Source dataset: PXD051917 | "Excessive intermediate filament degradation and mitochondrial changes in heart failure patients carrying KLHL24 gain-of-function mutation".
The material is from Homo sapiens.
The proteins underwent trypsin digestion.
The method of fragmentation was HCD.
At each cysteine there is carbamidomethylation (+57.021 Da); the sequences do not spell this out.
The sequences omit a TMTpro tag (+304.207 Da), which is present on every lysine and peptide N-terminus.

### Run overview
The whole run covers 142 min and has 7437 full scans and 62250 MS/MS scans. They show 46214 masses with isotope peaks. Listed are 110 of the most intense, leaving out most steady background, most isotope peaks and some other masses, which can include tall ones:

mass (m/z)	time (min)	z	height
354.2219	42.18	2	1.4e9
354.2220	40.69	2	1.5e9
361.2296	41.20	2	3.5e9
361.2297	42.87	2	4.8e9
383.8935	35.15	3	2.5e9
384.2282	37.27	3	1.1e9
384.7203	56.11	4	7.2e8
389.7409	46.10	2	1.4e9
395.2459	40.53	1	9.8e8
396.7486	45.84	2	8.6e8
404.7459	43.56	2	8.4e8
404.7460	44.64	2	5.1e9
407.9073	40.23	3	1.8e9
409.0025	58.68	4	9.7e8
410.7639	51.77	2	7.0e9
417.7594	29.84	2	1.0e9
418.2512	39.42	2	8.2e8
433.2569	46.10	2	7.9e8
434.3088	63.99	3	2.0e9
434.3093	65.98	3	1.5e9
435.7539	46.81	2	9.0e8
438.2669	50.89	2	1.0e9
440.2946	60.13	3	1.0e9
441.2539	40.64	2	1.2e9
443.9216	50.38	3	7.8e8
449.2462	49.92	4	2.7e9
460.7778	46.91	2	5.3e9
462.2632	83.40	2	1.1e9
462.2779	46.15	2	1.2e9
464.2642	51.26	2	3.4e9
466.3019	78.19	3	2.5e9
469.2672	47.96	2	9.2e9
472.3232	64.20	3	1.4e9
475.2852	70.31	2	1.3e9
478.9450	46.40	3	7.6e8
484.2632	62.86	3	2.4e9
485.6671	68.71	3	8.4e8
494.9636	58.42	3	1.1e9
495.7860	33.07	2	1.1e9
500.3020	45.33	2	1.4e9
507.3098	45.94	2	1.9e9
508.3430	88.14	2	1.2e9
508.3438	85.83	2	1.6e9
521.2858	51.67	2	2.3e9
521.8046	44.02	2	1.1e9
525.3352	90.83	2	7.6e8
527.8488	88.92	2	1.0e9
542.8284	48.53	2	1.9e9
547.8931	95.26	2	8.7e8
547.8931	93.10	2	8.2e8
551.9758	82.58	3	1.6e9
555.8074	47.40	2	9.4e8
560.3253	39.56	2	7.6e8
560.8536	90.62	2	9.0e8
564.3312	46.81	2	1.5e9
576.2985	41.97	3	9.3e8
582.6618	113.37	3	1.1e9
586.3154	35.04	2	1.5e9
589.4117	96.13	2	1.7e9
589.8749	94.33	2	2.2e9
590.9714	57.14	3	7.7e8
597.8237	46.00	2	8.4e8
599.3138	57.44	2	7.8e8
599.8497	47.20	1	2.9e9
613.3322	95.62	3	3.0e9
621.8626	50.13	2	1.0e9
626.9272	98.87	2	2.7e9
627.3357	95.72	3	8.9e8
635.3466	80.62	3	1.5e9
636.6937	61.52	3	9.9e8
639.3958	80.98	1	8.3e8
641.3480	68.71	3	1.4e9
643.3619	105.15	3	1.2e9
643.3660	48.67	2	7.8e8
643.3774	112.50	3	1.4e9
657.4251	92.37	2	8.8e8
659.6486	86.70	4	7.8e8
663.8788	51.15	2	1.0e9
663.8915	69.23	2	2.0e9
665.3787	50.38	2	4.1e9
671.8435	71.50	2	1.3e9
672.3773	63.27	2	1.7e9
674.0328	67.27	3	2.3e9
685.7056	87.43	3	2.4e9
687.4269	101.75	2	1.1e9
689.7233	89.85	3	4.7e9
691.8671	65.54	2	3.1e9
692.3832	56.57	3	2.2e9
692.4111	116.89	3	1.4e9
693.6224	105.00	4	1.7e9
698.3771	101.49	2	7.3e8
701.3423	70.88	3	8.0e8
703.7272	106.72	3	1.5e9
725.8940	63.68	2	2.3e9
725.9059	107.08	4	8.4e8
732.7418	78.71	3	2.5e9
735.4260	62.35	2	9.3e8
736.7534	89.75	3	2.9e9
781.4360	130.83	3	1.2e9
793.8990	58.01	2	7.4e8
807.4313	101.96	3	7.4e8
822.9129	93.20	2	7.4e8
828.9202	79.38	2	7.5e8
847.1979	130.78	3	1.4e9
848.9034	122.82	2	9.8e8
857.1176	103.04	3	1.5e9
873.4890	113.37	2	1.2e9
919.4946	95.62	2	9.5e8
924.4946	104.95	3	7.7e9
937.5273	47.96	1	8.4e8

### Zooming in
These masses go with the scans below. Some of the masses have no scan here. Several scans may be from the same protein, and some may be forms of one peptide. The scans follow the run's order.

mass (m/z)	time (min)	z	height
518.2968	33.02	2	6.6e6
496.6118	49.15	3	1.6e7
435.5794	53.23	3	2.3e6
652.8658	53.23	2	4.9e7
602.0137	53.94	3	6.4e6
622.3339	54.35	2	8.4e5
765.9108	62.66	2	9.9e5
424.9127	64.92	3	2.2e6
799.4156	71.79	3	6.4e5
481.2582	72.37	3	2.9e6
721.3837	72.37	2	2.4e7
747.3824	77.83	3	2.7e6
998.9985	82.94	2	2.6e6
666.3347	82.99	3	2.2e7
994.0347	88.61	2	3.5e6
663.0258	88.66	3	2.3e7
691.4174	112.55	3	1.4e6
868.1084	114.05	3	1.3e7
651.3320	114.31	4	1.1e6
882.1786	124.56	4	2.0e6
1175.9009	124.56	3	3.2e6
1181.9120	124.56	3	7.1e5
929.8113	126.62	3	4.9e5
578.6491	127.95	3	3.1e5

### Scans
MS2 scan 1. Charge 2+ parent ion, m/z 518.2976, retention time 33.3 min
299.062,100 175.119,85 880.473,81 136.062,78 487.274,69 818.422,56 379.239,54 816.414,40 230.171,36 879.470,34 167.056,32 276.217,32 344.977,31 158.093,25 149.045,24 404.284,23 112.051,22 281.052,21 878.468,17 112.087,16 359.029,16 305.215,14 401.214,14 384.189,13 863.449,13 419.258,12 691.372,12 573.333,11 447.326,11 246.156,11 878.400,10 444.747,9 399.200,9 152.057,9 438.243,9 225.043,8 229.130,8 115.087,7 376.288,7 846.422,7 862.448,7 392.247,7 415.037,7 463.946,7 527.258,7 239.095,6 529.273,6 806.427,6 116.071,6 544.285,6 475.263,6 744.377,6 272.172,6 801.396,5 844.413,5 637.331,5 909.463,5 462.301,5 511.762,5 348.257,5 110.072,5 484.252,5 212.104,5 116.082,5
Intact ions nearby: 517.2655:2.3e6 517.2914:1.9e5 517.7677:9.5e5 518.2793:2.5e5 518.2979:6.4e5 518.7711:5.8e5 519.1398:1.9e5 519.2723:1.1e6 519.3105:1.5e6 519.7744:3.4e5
Best candidate: SNQGVAR
Confidence: 0.90
Source protein: EMILIN-1 (EMILIN1, Q9Y6C2)
Assigned peaks: 112.087 -> immonium R-17, 158.093 -> y1-17, 175.119 -> y1, 229.130 -> y2-17, 246.156 -> y2, 305.215 -> intact tag, 392.247 -> b1, 691.372 -> b4

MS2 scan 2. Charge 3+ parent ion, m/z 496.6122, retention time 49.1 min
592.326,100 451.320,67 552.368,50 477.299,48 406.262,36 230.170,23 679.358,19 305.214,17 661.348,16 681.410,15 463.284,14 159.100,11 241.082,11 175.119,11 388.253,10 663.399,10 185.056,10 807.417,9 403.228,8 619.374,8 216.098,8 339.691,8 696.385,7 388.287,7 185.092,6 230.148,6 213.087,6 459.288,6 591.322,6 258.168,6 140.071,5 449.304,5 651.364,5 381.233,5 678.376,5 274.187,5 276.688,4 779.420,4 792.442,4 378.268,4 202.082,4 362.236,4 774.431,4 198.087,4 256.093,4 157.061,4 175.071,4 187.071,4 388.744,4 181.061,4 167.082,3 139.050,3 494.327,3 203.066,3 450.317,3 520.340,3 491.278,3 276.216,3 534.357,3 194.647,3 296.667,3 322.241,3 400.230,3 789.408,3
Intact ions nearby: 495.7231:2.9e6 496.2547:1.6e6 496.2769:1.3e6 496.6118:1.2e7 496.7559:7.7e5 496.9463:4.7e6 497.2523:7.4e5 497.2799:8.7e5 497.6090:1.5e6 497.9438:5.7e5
Best candidate: TADSQETK
Confidence: 0.99
Source protein: DNA replication licensing factor MCM3 (MCM3, P25205)
Assigned peaks: 175.071 -> int(DS-28), 185.056 -> int(DS-18), 187.071 -> int(AD), 198.087 -> int(SQ-18), 203.066 -> int(DS), 216.098 -> int(SQ), 276.688 -> y2^2, 305.214 -> intact tag, 378.268 -> a1, 406.262 -> b1, 449.304 -> a2, 451.320 -> y1, 459.288 -> b2-18, 477.299 -> b2, 534.357 -> y2-18, 552.368 -> y2, 592.326 -> b3, 651.364 -> a4, 661.348 -> b4-18, 663.399 -> y3-18, 679.358 -> b4, 681.410 -> y3, 779.420 -> a5, 789.408 -> b5-18, 792.442 -> y4-17, 807.417 -> b5

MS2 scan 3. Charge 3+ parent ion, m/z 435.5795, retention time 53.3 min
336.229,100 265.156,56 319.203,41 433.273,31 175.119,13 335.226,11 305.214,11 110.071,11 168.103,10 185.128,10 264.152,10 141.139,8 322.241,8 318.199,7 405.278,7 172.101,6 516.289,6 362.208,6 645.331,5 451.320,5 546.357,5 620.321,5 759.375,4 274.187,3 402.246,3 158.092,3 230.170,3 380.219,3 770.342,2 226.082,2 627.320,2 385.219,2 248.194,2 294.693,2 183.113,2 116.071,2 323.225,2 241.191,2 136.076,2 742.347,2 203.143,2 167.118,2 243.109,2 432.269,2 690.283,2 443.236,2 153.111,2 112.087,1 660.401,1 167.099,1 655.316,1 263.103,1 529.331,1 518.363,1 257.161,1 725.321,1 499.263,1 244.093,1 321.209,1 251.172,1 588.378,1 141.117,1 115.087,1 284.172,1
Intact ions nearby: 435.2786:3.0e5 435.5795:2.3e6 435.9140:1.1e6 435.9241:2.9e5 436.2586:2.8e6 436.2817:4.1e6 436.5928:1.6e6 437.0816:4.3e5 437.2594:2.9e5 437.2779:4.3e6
Best candidate: QLNENQVR
Confidence: 0.99
Source protein: Serine/threonine-protein phosphatase 2A catalytic subunit beta isoform (PPP2CB, P62714)
Assigned peaks: 112.087 -> immonium R-17, 158.092 -> y1-17, 175.119 -> y1, 257.161 -> y2-17, 274.187 -> y2, 305.214 -> intact tag, 385.219 -> y3-17, 402.246 -> y3, 405.278 -> a1, 433.273 -> b1, 499.263 -> y4-17, 516.289 -> y4, 518.363 -> a2, 529.331 -> b2-17, 546.357 -> b2, 627.320 -> y5-18, 645.331 -> y5, 660.401 -> b3, 742.347 -> y6-17, 759.375 -> y6

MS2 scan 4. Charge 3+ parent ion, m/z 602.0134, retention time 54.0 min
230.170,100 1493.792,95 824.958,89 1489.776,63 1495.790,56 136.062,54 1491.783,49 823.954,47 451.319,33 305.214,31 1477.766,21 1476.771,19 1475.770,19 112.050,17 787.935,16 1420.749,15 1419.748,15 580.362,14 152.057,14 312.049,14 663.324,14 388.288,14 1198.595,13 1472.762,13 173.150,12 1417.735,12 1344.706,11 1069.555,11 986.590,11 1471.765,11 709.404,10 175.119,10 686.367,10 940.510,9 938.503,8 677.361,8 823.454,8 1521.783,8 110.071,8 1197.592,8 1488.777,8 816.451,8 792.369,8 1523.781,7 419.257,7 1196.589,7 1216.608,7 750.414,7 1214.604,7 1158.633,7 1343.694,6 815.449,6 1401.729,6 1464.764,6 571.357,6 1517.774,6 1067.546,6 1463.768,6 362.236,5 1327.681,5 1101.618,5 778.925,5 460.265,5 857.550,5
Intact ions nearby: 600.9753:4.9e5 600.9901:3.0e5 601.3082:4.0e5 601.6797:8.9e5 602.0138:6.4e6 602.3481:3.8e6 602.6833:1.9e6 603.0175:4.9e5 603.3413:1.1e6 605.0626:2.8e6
Best candidate: NEDEKEK
Confidence: 0.90
Source protein: Receptor-type tyrosine-protein phosphatase gamma (PTPRG, P23470)
Assigned peaks: 305.214 -> intact tag, 419.257 -> b1, 451.319 -> y1, 571.357 -> y4^2, 580.362 -> y2, 663.324 -> b3, 677.361 -> b6^2, 792.369 -> b4

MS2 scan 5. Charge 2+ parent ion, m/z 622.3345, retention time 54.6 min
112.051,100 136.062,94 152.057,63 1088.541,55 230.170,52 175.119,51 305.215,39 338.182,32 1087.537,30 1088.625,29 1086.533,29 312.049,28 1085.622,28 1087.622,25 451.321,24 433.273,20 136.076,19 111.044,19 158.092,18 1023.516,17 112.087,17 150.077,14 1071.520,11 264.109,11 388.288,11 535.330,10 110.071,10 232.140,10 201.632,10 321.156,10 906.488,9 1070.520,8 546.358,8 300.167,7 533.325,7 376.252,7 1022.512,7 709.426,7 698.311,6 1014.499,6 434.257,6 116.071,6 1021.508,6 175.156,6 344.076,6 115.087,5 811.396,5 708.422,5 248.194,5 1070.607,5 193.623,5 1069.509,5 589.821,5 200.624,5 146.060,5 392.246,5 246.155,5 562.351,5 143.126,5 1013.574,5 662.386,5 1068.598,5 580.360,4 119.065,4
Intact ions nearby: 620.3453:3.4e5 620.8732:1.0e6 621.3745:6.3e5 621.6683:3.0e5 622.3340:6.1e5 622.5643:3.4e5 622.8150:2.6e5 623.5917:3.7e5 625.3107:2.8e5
Best candidate: QISSGEYR
Confidence: 0.98
Source protein: NUAK family SNF1-like kinase 1 (NUAK1, O60285)
Assigned peaks: 112.087 -> immonium R-17, 136.076 -> immonium Y, 158.092 -> y1-17, 175.119 -> y1, 305.215 -> intact tag, 321.156 -> y2-17, 338.182 -> y2, 433.273 -> b1, 546.358 -> b2, 698.311 -> y6, 811.396 -> y7, 906.488 -> b6

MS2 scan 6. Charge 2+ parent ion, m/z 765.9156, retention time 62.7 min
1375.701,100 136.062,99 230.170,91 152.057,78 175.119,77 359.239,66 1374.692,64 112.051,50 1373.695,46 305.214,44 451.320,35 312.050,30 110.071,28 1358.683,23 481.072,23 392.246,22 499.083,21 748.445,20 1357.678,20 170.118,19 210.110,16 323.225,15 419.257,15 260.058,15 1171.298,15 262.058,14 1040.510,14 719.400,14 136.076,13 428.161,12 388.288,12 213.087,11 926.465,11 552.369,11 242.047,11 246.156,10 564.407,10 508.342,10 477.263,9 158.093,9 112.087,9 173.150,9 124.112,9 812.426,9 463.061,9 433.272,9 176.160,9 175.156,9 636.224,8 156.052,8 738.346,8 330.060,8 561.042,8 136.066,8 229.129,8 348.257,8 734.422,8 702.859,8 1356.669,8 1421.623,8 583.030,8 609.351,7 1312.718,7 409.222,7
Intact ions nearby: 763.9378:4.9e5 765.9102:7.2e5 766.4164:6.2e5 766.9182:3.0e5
Best candidate: SVNGGPGSPDLAR
Confidence: 0.85
Runners-up: something else 0.15
Source protein: Protocadherin-7 (PCDH7, O60245)
Assigned peaks: 112.087 -> immonium R-17, 158.093 -> y1-17, 175.119 -> y1, 229.129 -> y2-17, 246.156 -> y2, 305.214 -> intact tag, 359.239 -> y3, 392.246 -> b1, 719.400 -> b5, 812.426 -> y8, 926.465 -> y10, 1040.510 -> y11

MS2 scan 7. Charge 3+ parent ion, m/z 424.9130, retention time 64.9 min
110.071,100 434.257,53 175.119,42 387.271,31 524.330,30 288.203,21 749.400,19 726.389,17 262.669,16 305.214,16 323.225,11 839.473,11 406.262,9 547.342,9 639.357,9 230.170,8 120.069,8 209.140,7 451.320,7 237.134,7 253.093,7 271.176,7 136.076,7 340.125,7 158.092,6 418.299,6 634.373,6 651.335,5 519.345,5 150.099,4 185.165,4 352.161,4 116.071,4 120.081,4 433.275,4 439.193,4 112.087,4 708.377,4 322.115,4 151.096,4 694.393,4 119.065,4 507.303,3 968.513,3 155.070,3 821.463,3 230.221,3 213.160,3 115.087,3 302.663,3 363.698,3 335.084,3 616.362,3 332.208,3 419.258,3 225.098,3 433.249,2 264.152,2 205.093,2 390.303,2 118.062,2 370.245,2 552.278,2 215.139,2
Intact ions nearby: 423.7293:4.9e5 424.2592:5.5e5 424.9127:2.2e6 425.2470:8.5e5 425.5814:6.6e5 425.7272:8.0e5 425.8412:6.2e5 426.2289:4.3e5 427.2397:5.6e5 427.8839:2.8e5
Best candidate: EISDHVLR
Confidence: 0.99
Source protein: DNA replication licensing factor MCM3 (MCM3, P25205)
Assigned peaks: 110.071 -> immonium H, 112.087 -> immonium R-17, 158.092 -> y1-17, 175.119 -> y1, 185.165 -> int(VL-28), 209.140 -> int(HV-28), 213.160 -> int(VL), 225.098 -> int(DH-28), 237.134 -> int(HV), 253.093 -> int(DH), 262.669 -> y4^2, 271.176 -> y2-17, 288.203 -> y2, 305.214 -> intact tag, 322.115 -> int(SDH-18), 340.125 -> int(SDH), 352.161 -> int(DHV), 363.698 -> y6^2, 370.245 -> y3-17, 387.271 -> y3, 406.262 -> a1, 434.257 -> b1, 439.193 -> int(SDHV), 507.303 -> y4-17, 519.345 -> a2, 524.330 -> y4, 547.342 -> b2, 616.362 -> b3-18, 634.373 -> b3, 639.357 -> y5, 708.377 -> y6-18, 726.389 -> y6, 749.400 -> b4, 821.463 -> y7-18, 839.473 -> y7

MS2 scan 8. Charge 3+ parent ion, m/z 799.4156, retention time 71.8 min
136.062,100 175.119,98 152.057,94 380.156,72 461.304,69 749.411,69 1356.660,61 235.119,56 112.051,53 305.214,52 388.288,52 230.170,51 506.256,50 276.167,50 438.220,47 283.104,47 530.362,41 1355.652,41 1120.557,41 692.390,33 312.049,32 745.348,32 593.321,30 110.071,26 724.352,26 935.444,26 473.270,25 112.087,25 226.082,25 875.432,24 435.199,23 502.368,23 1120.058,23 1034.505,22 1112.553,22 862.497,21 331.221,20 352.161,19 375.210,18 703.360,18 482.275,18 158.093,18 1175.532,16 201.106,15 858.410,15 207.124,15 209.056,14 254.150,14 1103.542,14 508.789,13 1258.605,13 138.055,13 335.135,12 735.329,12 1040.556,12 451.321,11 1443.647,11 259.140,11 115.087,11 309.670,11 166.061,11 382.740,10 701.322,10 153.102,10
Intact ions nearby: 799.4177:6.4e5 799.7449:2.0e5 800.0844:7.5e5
Best candidate: GSSGVGLTAAVTTDQETGERR
Confidence: 0.90
Source protein: DNA replication licensing factor MCM3 (MCM3, P25205)
Assigned peaks: 112.087 -> immonium R-17, 158.093 -> y1-17, 175.119 -> y1, 305.214 -> intact tag, 309.670 -> y5^2, 331.221 -> y2, 438.220 -> y7^2, 593.321 -> b4, 692.390 -> b5, 749.411 -> b6, 858.410 -> y7-17, 862.497 -> b7, 875.432 -> y7, 1175.532 -> y10-17

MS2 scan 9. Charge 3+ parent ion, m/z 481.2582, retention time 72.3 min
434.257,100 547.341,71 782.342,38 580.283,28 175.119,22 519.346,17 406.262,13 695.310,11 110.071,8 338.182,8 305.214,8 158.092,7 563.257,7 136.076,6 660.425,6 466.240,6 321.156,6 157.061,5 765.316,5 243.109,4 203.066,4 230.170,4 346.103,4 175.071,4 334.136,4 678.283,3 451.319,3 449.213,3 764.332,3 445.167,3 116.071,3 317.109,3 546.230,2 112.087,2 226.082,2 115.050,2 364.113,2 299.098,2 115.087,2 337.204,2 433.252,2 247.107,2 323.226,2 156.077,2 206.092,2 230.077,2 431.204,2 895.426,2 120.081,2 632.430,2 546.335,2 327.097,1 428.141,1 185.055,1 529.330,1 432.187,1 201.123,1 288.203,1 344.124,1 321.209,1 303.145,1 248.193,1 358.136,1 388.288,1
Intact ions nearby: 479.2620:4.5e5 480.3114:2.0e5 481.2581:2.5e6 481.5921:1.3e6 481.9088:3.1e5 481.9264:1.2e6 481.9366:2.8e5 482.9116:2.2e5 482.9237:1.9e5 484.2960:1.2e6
Best candidate: ELISDNQYR
Confidence: 0.99
Source protein: DNA replication licensing factor MCM3 (MCM3, P25205)
Assigned peaks: 112.087 -> immonium R-17, 136.076 -> immonium Y, 158.092 -> y1-17, 175.071 -> int(SD-28), 175.119 -> y1, 185.055 -> int(SD-18), 201.123 -> int(IS), 203.066 -> int(SD), 230.077 -> int(DN), 243.109 -> int(NQ), 299.098 -> int(SDN-18), 305.214 -> intact tag, 317.109 -> int(SDN), 321.156 -> y2-17, 338.182 -> y2, 358.136 -> int(DNQ), 406.262 -> a1, 434.257 -> b1, 445.167 -> int(SDNQ), 449.213 -> y3-17, 466.240 -> y3, 519.346 -> a2, 529.330 -> b2-18, 547.341 -> b2, 563.257 -> y4-17, 580.283 -> y4, 632.430 -> a3, 660.425 -> b3, 678.283 -> y5-17, 695.310 -> y5, 764.332 -> y6-18, 765.316 -> y6-17, 782.342 -> y6, 895.426 -> y7

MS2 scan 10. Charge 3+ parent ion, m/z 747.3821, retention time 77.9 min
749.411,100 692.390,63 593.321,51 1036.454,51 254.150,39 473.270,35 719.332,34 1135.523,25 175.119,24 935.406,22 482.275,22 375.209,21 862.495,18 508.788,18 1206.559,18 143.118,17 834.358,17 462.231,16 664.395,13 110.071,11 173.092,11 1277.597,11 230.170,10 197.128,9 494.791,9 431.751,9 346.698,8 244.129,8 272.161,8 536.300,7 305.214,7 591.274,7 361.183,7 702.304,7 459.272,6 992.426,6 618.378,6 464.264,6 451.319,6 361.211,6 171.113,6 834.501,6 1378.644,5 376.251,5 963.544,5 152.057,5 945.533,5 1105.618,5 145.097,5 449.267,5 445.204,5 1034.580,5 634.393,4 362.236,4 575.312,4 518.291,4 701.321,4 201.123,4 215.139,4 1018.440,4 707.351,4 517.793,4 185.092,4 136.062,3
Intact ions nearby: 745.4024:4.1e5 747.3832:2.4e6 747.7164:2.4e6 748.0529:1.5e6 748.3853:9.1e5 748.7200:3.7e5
Relative to scan 8, this peptide measures about 156.10 Da lighter. Shared peaks include scan 8's b4, b5, b6, b7 and y1. Shifted by that mass: scan 8's y7 to 719.332 (y6 here).
Best candidate: GSSGVGLTAAVTTDQETGER
Confidence: 0.99
Source protein: DNA replication licensing factor MCM3 (MCM3, P25205)
Assigned peaks: 143.118 -> int(GL-28), 145.097 -> int(TA-28), 171.113 -> int(GL), 173.092 -> int(TA), 175.119 -> y1, 197.128 -> int(LT-18), 201.123 -> int(VT), 215.139 -> int(LT), 244.129 -> int(SGV), 254.150 -> int(GLT-18), 272.161 -> int(GLT), 305.214 -> intact tag, 361.183 -> y3, 362.236 -> b1, 445.204 -> y4-17, 449.267 -> b2, 462.231 -> y4, 518.291 -> b3-18, 536.300 -> b3, 575.312 -> b4-18, 591.274 -> y5, 593.321 -> b4, 664.395 -> a5, 692.390 -> b5, 701.321 -> y6-18, 702.304 -> y6-17, 719.332 -> y6, 749.411 -> b6, 834.358 -> y7, 834.501 -> a7, 862.495 -> b7, 935.406 -> y8, 945.533 -> b8-18, 963.544 -> b8, 1018.440 -> y9-18, 1034.580 -> b9, 1036.454 -> y9, 1105.618 -> b10, 1135.523 -> y10, 1206.559 -> y11, 1277.597 -> y12, 1378.644 -> y13

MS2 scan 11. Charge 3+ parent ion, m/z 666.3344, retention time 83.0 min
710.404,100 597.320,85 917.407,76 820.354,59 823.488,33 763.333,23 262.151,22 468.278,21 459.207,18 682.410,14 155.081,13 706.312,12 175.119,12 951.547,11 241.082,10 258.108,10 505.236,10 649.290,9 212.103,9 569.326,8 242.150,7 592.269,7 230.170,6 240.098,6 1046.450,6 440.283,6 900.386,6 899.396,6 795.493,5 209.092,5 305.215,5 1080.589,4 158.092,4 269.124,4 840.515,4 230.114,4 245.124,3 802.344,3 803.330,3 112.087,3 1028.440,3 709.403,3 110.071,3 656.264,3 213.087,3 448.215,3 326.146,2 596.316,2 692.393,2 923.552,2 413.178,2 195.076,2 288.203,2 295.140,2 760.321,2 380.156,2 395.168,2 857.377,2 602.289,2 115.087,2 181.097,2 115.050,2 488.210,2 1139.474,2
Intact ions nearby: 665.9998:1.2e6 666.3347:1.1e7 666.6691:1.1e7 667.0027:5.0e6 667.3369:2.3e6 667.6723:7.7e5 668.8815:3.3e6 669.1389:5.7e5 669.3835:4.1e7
Best candidate: YELLQEPGGGGSGGESR
Confidence: 0.99
Source protein: Protocadherin-7 (PCDH7, O60245)
Assigned peaks: 112.087 -> immonium R-17, 115.050 -> int(GG), 155.081 -> int(PG), 158.092 -> y1-17, 175.119 -> y1, 212.103 -> int(PGG), 230.114 -> int(QE-28), 240.098 -> int(QE-18), 242.150 -> int(LQ), 245.124 -> y2-17, 258.108 -> int(QE), 262.151 -> y2, 269.124 -> int(PGGG), 305.215 -> intact tag, 326.146 -> int(PGGGG), 413.178 -> int(PGGGGS), 440.283 -> a1, 448.215 -> y4, 459.207 -> y11^2, 468.278 -> b1, 488.210 -> y5-17, 505.236 -> y5, 569.326 -> a2, 592.269 -> y6, 597.320 -> b2, 649.290 -> y7, 682.410 -> a3, 692.393 -> b3-18, 706.312 -> y8, 710.404 -> b3, 763.333 -> y9, 795.493 -> a4, 802.344 -> y10-18, 803.330 -> y10-17, 820.354 -> y10, 823.488 -> b4, 899.396 -> y11-18, 900.386 -> y11-17, 917.407 -> y11, 923.552 -> a5, 951.547 -> b5, 1028.440 -> y12-18, 1046.450 -> y12, 1080.589 -> b6

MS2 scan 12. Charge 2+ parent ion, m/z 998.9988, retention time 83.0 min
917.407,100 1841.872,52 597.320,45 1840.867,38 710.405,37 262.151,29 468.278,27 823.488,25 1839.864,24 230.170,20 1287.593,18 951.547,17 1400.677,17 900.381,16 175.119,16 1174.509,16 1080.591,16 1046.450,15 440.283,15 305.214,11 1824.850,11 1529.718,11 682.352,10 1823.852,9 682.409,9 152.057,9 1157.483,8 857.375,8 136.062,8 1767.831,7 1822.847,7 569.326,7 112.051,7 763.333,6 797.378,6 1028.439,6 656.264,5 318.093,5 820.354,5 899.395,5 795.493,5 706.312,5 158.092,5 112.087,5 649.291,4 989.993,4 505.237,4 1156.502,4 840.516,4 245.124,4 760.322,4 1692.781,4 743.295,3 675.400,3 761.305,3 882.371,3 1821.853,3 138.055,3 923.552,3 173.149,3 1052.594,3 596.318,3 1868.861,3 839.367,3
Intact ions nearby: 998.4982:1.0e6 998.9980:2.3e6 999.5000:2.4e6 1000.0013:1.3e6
Same neutral mass as scan 11, at another charge and at about the same time. The peaks in common include that scan's y2, y5, y7, y8, y9, y10, y11 and y12.
Best candidate: YELLQEPGGGGSGGESR
Confidence: 0.99
Source protein: Protocadherin-7 (PCDH7, O60245)
Assigned peaks: 112.087 -> immonium R-17, 158.092 -> y1-17, 175.119 -> y1, 245.124 -> y2-17, 262.151 -> y2, 305.214 -> intact tag, 440.283 -> a1, 468.278 -> b1, 505.237 -> y5, 569.326 -> a2, 597.320 -> b2, 649.291 -> y7, 682.409 -> a3, 706.312 -> y8, 710.405 -> b3, 763.333 -> y9, 795.493 -> a4, 820.354 -> y10, 823.488 -> b4, 899.395 -> y11-18, 900.381 -> y11-17, 917.407 -> y11, 923.552 -> a5, 951.547 -> b5, 989.993 -> precursor-18^2, 1028.439 -> y12-18, 1046.450 -> y12, 1052.594 -> a6, 1080.591 -> b6, 1156.502 -> y13-18, 1157.483 -> y13-17, 1174.509 -> y13, 1287.593 -> y14, 1400.677 -> y15, 1529.718 -> y16

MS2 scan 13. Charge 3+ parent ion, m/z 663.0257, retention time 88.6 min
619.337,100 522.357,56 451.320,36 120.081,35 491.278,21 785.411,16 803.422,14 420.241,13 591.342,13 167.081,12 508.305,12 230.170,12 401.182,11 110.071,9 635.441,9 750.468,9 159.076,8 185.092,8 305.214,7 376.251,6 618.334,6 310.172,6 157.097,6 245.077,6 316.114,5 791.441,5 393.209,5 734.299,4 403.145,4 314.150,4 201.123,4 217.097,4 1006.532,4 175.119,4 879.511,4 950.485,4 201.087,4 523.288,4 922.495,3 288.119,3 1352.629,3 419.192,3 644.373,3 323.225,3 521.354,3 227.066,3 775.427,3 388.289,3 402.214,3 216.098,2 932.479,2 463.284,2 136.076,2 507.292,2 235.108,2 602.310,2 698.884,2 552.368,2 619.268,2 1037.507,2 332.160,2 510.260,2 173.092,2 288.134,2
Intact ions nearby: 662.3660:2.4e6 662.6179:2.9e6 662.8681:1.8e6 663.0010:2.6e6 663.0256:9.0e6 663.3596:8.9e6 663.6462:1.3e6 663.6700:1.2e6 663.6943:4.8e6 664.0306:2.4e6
Best candidate: DAQPSFSAEDIAK
Confidence: 0.99
Source protein: DNA replication licensing factor MCM3 (MCM3, P25205)
Assigned peaks: 120.081 -> immonium F, 157.097 -> int(PS-28), 159.076 -> int(SA), 167.081 -> int(PS-18), 173.092 -> int(AE-28), 185.092 -> int(PS), 201.087 -> int(AE), 217.097 -> int(SF-18), 227.066 -> int(ED-18), 235.108 -> int(SF), 245.077 -> int(ED), 288.119 -> int(SAE), 305.214 -> intact tag, 314.150 -> int(PSF-18), 316.114 -> int(AED), 332.160 -> int(PSF), 403.145 -> int(SAED), 419.192 -> int(PSFS), 420.241 -> b1, 451.320 -> y1, 463.284 -> a2, 491.278 -> b2, 522.357 -> y2, 591.342 -> a3, 602.310 -> b3-17, 619.268 -> int(PSFSAE), 619.337 -> b3, 635.441 -> y3, 750.468 -> y4, 775.427 -> a5, 785.411 -> b5-18, 803.422 -> b5, 879.511 -> y5, 922.495 -> a6, 932.479 -> b6-18, 950.485 -> b6, 1352.629 -> b10

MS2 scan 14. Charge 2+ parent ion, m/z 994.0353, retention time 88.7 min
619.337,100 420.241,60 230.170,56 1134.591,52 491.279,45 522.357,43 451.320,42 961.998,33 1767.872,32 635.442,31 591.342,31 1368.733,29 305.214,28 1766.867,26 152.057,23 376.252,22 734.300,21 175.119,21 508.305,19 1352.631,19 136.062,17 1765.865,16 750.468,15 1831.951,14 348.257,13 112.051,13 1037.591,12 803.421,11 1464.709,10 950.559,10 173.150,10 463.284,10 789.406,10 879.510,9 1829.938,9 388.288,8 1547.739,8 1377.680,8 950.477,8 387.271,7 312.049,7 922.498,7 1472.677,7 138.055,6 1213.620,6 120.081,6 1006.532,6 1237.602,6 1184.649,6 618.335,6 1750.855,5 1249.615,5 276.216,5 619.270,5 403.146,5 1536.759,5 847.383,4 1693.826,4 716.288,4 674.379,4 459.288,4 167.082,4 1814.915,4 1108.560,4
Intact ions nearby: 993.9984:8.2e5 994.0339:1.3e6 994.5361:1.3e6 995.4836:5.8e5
Same neutral mass as scan 13, in a different charge state and at about the same time. Shared peaks include scan 13's b3, b5, b10, y1, y2, y3, y4 and y5.
Best candidate: DAQPSFSAEDIAK
Confidence: 0.99
Source protein: DNA replication licensing factor MCM3 (MCM3, P25205)
Assigned peaks: 120.081 -> immonium F, 305.214 -> intact tag, 403.146 -> int(SAED), 420.241 -> b1, 451.320 -> y1, 463.284 -> a2, 491.279 -> b2, 522.357 -> y2, 591.342 -> a3, 619.270 -> int(PSFSAE), 619.337 -> b3, 635.442 -> y3, 750.468 -> y4, 803.421 -> b5, 879.510 -> y5, 1108.560 -> b8, 1184.649 -> y8, 1237.602 -> b9, 1352.631 -> b10, 1368.733 -> y10, 1536.759 -> b12

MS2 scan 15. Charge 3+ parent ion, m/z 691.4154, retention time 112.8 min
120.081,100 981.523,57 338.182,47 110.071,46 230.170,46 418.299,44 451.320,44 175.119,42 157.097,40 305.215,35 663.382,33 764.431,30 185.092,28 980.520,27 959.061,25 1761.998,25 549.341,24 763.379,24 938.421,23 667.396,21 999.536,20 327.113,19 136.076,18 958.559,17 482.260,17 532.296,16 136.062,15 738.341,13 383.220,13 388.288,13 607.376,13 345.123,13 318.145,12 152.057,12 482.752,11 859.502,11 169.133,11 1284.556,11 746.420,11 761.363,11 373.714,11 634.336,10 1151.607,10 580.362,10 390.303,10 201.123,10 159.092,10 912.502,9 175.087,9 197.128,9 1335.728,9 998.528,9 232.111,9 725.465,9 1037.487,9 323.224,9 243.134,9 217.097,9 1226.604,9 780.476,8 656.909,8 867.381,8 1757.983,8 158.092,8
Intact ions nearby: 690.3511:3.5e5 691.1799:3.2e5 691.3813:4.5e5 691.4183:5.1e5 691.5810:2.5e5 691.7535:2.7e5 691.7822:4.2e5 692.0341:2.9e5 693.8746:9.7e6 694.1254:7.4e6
Best candidate: KAIYEVLQVASSR
Confidence: 0.90
Source protein: DNA (cytosine-5)-methyltransferase 3A (DNMT3A, Q9Y6K1)
Assigned peaks: 136.076 -> immonium Y, 158.092 -> y1-17, 175.119 -> y1, 305.215 -> intact tag, 607.376 -> b5^2, 656.909 -> b6^2, 859.502 -> y8, 1151.607 -> y10, 1335.728 -> y12

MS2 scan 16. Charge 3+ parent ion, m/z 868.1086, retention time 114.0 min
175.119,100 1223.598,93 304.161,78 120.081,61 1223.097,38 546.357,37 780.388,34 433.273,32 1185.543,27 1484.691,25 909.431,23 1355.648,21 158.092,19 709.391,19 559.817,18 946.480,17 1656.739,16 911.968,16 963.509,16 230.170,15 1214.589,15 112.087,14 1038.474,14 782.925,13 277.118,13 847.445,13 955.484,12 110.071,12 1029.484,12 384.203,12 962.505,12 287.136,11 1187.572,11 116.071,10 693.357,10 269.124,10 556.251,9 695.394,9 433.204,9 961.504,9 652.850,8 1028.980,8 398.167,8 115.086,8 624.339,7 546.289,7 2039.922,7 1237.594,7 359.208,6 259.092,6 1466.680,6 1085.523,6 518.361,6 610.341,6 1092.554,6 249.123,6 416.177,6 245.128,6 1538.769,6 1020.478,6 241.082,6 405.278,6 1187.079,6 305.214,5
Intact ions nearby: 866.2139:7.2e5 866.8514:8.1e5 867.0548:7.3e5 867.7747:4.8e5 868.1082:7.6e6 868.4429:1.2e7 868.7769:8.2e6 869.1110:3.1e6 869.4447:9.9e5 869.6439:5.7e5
Best candidate: QLPFRGDEGIFEESFIEER
Confidence: 0.99
Source protein: Sorting nexin-12 (SNX12, Q9UMY4)
Assigned peaks: 112.087 -> immonium R-17, 120.081 -> immonium F, 158.092 -> y1-17, 175.119 -> y1, 241.082 -> int(EE-18), 245.128 -> int(PF), 249.123 -> int(FE-28), 259.092 -> int(EE), 277.118 -> int(FE), 287.136 -> y2-17, 304.161 -> y2, 305.214 -> intact tag, 405.278 -> a1, 416.177 -> y3-17, 433.204 -> y3, 433.273 -> b1, 518.361 -> a2, 546.289 -> y4, 546.357 -> b2, 559.817 -> b7^2, 624.339 -> b8^2, 652.850 -> b9^2, 693.357 -> y5, 709.391 -> b10^2, 780.388 -> y6, 782.925 -> b11^2, 847.445 -> b12^2, 909.431 -> y7, 911.968 -> b13^2, 946.480 -> b14-18^2, 955.484 -> b14^2, 1028.980 -> y17^2, 1029.484 -> y17^2 13C, 1038.474 -> y8, 1085.523 -> y18^2, 1185.543 -> y9, 1355.648 -> y11, 1466.680 -> y12-18, 1484.691 -> y12, 1656.739 -> y14, 2039.922 -> y17-17

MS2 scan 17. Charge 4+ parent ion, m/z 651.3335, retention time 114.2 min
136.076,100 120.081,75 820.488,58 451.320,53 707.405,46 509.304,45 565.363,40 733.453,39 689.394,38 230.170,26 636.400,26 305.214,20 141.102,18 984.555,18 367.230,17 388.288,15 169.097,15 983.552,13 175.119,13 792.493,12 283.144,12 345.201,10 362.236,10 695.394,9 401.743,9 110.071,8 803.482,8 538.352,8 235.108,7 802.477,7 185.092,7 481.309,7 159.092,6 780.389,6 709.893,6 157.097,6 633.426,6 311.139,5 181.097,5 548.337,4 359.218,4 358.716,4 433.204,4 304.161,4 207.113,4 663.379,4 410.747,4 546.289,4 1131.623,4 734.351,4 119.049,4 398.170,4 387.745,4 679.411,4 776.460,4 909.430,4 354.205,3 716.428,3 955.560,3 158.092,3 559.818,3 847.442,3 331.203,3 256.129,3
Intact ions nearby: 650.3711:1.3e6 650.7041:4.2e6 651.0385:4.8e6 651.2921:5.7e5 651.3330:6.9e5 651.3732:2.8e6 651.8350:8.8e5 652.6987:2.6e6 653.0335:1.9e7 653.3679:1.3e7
The same neutral mass as scan 16, in a different charge state and at about the same time. Recurring here: scan 16's b7^2, b12^2, y1, y2, y3, y4, y6 and y7.
Best candidate: QLPFRGDEGIFEESFIEER
Confidence: 0.90
Source protein: Sorting nexin-12 (SNX12, Q9UMY4)
Assigned peaks: 120.081 -> immonium F, 158.092 -> y1-17, 175.119 -> y1, 304.161 -> y2, 305.214 -> intact tag, 433.204 -> y3, 546.289 -> y4, 559.818 -> b7^2, 780.389 -> y6, 847.442 -> b12^2, 909.430 -> y7
Likely also present: GFPTIYFSPANK/3 at m/z 650.70, with 451.320 -> y1, 509.304 -> b2, 565.363 -> y2, 636.400 -> y3, 707.405 -> b4, 733.453 -> y4, 820.488 -> b5, 983.552 -> b6

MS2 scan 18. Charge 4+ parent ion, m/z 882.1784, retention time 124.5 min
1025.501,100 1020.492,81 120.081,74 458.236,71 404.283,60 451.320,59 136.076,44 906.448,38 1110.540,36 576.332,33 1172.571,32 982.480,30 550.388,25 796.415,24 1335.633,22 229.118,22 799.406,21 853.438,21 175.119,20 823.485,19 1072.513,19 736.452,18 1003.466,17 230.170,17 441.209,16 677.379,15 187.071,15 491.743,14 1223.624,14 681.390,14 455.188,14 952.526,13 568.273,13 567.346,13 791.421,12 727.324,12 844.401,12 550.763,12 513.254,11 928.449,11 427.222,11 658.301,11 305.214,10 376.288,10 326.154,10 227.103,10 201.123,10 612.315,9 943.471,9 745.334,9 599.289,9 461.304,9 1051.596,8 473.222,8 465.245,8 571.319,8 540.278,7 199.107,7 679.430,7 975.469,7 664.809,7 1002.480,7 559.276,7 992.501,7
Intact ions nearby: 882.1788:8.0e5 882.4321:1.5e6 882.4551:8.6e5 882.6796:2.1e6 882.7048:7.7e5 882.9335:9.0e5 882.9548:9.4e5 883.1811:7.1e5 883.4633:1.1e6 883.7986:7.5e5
Best candidate: VGDTNDNPPMFGQSVVEVYFPENNIPGER
Confidence: 0.99
Source protein: Protocadherin-7 (PCDH7, O60245)
Assigned peaks: 120.081 -> immonium F, 136.076 -> immonium Y, 175.119 -> y1, 187.071 -> int(GE), 199.107 -> int(PE-28), 201.123 -> int(VE-28), 227.103 -> int(PE), 229.118 -> int(VE), 305.214 -> intact tag, 326.154 -> int(PPM), 376.288 -> a1, 404.283 -> b1, 441.209 -> y4-17, 455.188 -> int(PENN), 458.236 -> y4, 461.304 -> b2, 473.222 -> int(PPMF), 513.254 -> y9^2, 568.273 -> int(PENNI), 571.319 -> y5, 576.332 -> b3, 658.301 -> int(PPMFGQ), 677.379 -> b4, 791.421 -> b5, 799.406 -> y7, 906.448 -> b6, 928.449 -> y8, 992.501 -> a7, 1002.480 -> b7-18, 1003.466 -> b7-17, 1020.492 -> b7, 1025.501 -> y9, 1172.571 -> y10, 1335.633 -> y11

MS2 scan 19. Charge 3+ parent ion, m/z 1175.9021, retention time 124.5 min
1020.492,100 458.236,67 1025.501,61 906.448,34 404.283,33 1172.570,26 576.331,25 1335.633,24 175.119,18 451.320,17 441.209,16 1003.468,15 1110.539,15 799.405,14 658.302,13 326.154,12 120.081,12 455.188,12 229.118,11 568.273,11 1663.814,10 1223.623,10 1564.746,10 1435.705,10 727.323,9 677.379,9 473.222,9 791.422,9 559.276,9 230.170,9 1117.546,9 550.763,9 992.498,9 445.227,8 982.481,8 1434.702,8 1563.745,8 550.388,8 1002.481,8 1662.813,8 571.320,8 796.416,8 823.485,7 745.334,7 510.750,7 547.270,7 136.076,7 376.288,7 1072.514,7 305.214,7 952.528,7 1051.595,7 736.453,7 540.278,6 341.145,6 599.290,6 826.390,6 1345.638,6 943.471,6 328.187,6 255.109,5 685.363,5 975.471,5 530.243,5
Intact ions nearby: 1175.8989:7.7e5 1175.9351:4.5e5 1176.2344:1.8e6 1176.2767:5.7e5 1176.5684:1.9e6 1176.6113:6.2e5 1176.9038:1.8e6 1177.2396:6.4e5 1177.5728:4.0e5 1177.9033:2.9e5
The same neutral mass as scan 18, in a different charge state and at about the same time. Shared peaks include that scan's b7, y1, y4, y5, y7, y9, y10 and y11.
Best candidate: VGDTNDNPPMFGQSVVEVYFPENNIPGER
Confidence: 0.99
Source protein: Protocadherin-7 (PCDH7, O60245)
Assigned peaks: 120.081 -> immonium F, 136.076 -> immonium Y, 175.119 -> y1, 229.118 -> int(VE), 305.214 -> intact tag, 326.154 -> int(PPM), 328.187 -> int(VVE), 341.145 -> int(PEN), 376.288 -> a1, 404.283 -> b1, 441.209 -> y4-17, 455.188 -> int(PENN), 458.236 -> y4, 473.222 -> int(PPMF), 530.243 -> int(PPMFG), 568.273 -> int(PENNI), 571.320 -> y5, 576.331 -> b3, 658.302 -> int(PPMFGQ), 677.379 -> b4, 685.363 -> y6, 791.422 -> b5, 799.405 -> y7, 906.448 -> b6, 992.498 -> a7, 1002.481 -> b7-18, 1003.468 -> b7-17, 1020.492 -> b7, 1025.501 -> y9, 1117.546 -> b8, 1172.570 -> y10, 1335.633 -> y11, 1345.638 -> b10, 1434.702 -> y12, 1435.705 -> y12 13C, 1563.745 -> y13, 1564.746 -> y13 13C, 1662.813 -> y14, 1663.814 -> y14 13C

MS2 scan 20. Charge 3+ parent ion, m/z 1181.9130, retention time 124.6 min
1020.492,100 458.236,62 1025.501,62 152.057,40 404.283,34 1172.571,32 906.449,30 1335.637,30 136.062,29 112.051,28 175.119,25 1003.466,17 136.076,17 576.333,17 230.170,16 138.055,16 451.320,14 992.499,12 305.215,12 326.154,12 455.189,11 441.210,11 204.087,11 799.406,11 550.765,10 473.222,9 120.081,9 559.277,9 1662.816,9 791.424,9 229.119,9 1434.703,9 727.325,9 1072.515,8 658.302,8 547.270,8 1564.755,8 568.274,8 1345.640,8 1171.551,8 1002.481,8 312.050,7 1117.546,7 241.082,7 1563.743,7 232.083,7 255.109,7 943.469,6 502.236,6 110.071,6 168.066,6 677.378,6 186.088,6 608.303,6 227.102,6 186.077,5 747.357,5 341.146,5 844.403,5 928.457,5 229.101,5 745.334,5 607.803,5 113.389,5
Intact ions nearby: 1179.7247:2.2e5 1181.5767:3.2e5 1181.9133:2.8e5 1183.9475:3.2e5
Best candidate: VGDTNDNPPM[Oxidation]FGQSVVEVYFPENNIPGER picked at isotope +2
Confidence: 0.85
Runners-up: something else 0.15
Source protein: Protocadherin-7 (PCDH7, O60245)
Assigned peaks: 120.081 -> immonium F, 136.076 -> immonium Y, 175.119 -> y1, 186.088 -> int(GQ), 227.102 -> int(PE), 229.119 -> int(VE), 305.215 -> intact tag, 341.146 -> int(PEN), 404.283 -> b1, 441.210 -> y4-17, 455.189 -> int(PENN), 458.236 -> y4, 568.274 -> int(PENNI), 576.333 -> b3, 677.378 -> b4, 791.424 -> b5, 799.406 -> y7, 906.449 -> b6, 928.457 -> y8, 992.499 -> a7, 1002.481 -> b7-18, 1003.466 -> b7-17, 1020.492 -> b7, 1025.501 -> y9, 1117.546 -> b8, 1172.571 -> y10, 1335.637 -> y11, 1434.703 -> y12, 1563.743 -> y13, 1564.755 -> y13 13C, 1662.816 -> y14

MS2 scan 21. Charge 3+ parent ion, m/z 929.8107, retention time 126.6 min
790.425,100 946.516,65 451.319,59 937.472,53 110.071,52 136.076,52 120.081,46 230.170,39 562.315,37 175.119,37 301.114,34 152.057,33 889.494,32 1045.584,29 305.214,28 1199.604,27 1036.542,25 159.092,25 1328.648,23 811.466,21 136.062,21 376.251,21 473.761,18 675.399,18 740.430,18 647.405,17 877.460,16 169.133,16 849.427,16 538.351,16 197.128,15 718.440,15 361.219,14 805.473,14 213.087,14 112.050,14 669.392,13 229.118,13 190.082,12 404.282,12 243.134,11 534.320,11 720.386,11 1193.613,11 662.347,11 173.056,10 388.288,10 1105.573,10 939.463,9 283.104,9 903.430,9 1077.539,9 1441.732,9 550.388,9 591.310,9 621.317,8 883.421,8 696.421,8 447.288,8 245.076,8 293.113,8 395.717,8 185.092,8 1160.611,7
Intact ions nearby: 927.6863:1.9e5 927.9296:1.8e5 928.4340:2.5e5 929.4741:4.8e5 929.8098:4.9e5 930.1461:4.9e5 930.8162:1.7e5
Best candidate: AADLDVGVN[Deamidated]GQIEYVFGAATESVR picked at isotope +1
Confidence: 0.90
Source protein: Protocadherin-7 (PCDH7, O60245)
Assigned peaks: 120.081 -> immonium F, 136.076 -> immonium Y, 173.056 -> int(N[Deamidated]G), 175.119 -> y1, 229.118 -> int(DL), 243.134 -> int(IE), 293.113 -> int(EY), 301.114 -> int(N[Deamidated]GQ), 305.214 -> intact tag, 361.219 -> y3, 376.251 -> b1, 447.288 -> b2, 534.320 -> a3, 562.315 -> b3, 591.310 -> y5, 647.405 -> a4, 662.347 -> y6, 675.399 -> b4, 790.425 -> b5, 889.494 -> b6, 937.472 -> y9, 946.516 -> b7, 1036.542 -> y10, 1045.584 -> b8, 1160.611 -> b9, 1199.604 -> y11, 1328.648 -> y12, 1441.732 -> y13

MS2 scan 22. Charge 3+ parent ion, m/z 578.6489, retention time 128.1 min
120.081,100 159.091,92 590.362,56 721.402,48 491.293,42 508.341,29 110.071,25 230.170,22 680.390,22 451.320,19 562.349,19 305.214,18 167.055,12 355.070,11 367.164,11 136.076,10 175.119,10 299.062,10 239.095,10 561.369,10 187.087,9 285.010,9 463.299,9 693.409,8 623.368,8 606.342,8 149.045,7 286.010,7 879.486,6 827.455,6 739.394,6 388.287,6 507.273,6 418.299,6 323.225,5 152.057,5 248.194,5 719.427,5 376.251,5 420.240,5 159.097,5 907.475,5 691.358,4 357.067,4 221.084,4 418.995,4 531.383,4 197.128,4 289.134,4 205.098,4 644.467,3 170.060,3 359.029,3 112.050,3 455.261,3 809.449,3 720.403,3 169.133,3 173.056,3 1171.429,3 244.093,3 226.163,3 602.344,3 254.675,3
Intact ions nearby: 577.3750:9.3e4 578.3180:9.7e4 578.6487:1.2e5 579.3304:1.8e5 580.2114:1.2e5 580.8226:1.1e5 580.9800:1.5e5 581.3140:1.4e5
Best candidate: WVMWFGDGK
Confidence: 0.99
Source protein: DNA (cytosine-5)-methyltransferase 3A (DNMT3A, Q9Y6K1)
Assigned peaks: 120.081 -> immonium F, 159.091 -> immonium W, 173.056 -> int(GD), 205.098 -> int(FG), 226.163 -> y1^2, 254.675 -> y2^2, 305.214 -> intact tag, 451.320 -> y1, 463.299 -> a1, 491.293 -> b1, 507.273 -> y6^2, 508.341 -> y2, 590.362 -> b2, 606.342 -> y3-17, 623.368 -> y3, 680.390 -> y4, 693.409 -> a3, 721.402 -> b3, 809.449 -> y5-18, 827.455 -> y5, 879.486 -> a4, 907.475 -> b4

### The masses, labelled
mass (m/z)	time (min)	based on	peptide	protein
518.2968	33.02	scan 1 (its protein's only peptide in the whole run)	SNQGVAR	EMILIN1 (rests on one peptide)
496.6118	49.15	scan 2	TADSQETK	MCM3
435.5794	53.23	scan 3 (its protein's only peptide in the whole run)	QLNENQVR	PPP2CB (rests on one peptide)
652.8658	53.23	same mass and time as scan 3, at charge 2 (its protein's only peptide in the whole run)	QLNENQVR	PPP2CB (rests on one peptide)
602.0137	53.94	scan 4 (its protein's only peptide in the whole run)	NEDEKEK	PTPRG (rests on one peptide)
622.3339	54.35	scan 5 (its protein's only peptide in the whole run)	QISSGEYR	NUAK1 (rests on one peptide)
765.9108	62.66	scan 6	SVNGGPGSPDLAR	PCDH7
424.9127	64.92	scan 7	EISDHVLR	MCM3
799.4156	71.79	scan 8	GSSGVGLTAAVTTDQETGERR	MCM3
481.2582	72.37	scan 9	ELISDNQYR	MCM3
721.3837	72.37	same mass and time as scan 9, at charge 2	ELISDNQYR	MCM3
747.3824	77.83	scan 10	GSSGVGLTAAVTTDQETGER	MCM3
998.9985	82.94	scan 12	YELLQEPGGGGSGGESR	PCDH7
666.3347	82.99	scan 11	YELLQEPGGGGSGGESR	PCDH7
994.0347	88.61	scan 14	DAQPSFSAEDIAK	MCM3
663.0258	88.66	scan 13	DAQPSFSAEDIAK	MCM3
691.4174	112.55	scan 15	KAIYEVLQVASSR	DNMT3A
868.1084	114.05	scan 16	QLPFRGDEGIFEESFIEER	SNX12
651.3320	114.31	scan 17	QLPFRGDEGIFEESFIEER	SNX12
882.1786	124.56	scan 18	VGDTNDNPPMFGQSVVEVYFPENNIPGER	PCDH7
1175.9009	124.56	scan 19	VGDTNDNPPMFGQSVVEVYFPENNIPGER	PCDH7
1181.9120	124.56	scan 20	VGDTNDNPPM[Oxidation]FGQSVVEVYFPENNIPGER picked at isotope +2	PCDH7
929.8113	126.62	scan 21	AADLDVGVN[Deamidated]GQIEYVFGAATESVR picked at isotope +1	PCDH7
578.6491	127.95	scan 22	WVMWFGDGK	DNMT3A

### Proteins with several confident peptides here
- Scans 2, 7, 8, 9, 10, 13 and 14: 6 peptides of DNA replication licensing factor MCM3 (MCM3, P25205). These scans cover residues 38-46, 271-283, 372-392, 496-503 and 725-732 of its 808 residues.
- Scans 6, 11, 12, 18, 19, 20 and 21: 4 peptides of Protocadherin-7 (PCDH7, O60245). These scans cover residues 180-196, 332-355, 525-553 and 982-994 of its 1069 residues.
- Scans 15 and 22: 2 peptides of DNA (cytosine-5)-methyltransferase 3A (DNMT3A, Q9Y6K1). These scans cover residues 327-335 and 367-379 of its 912 residues.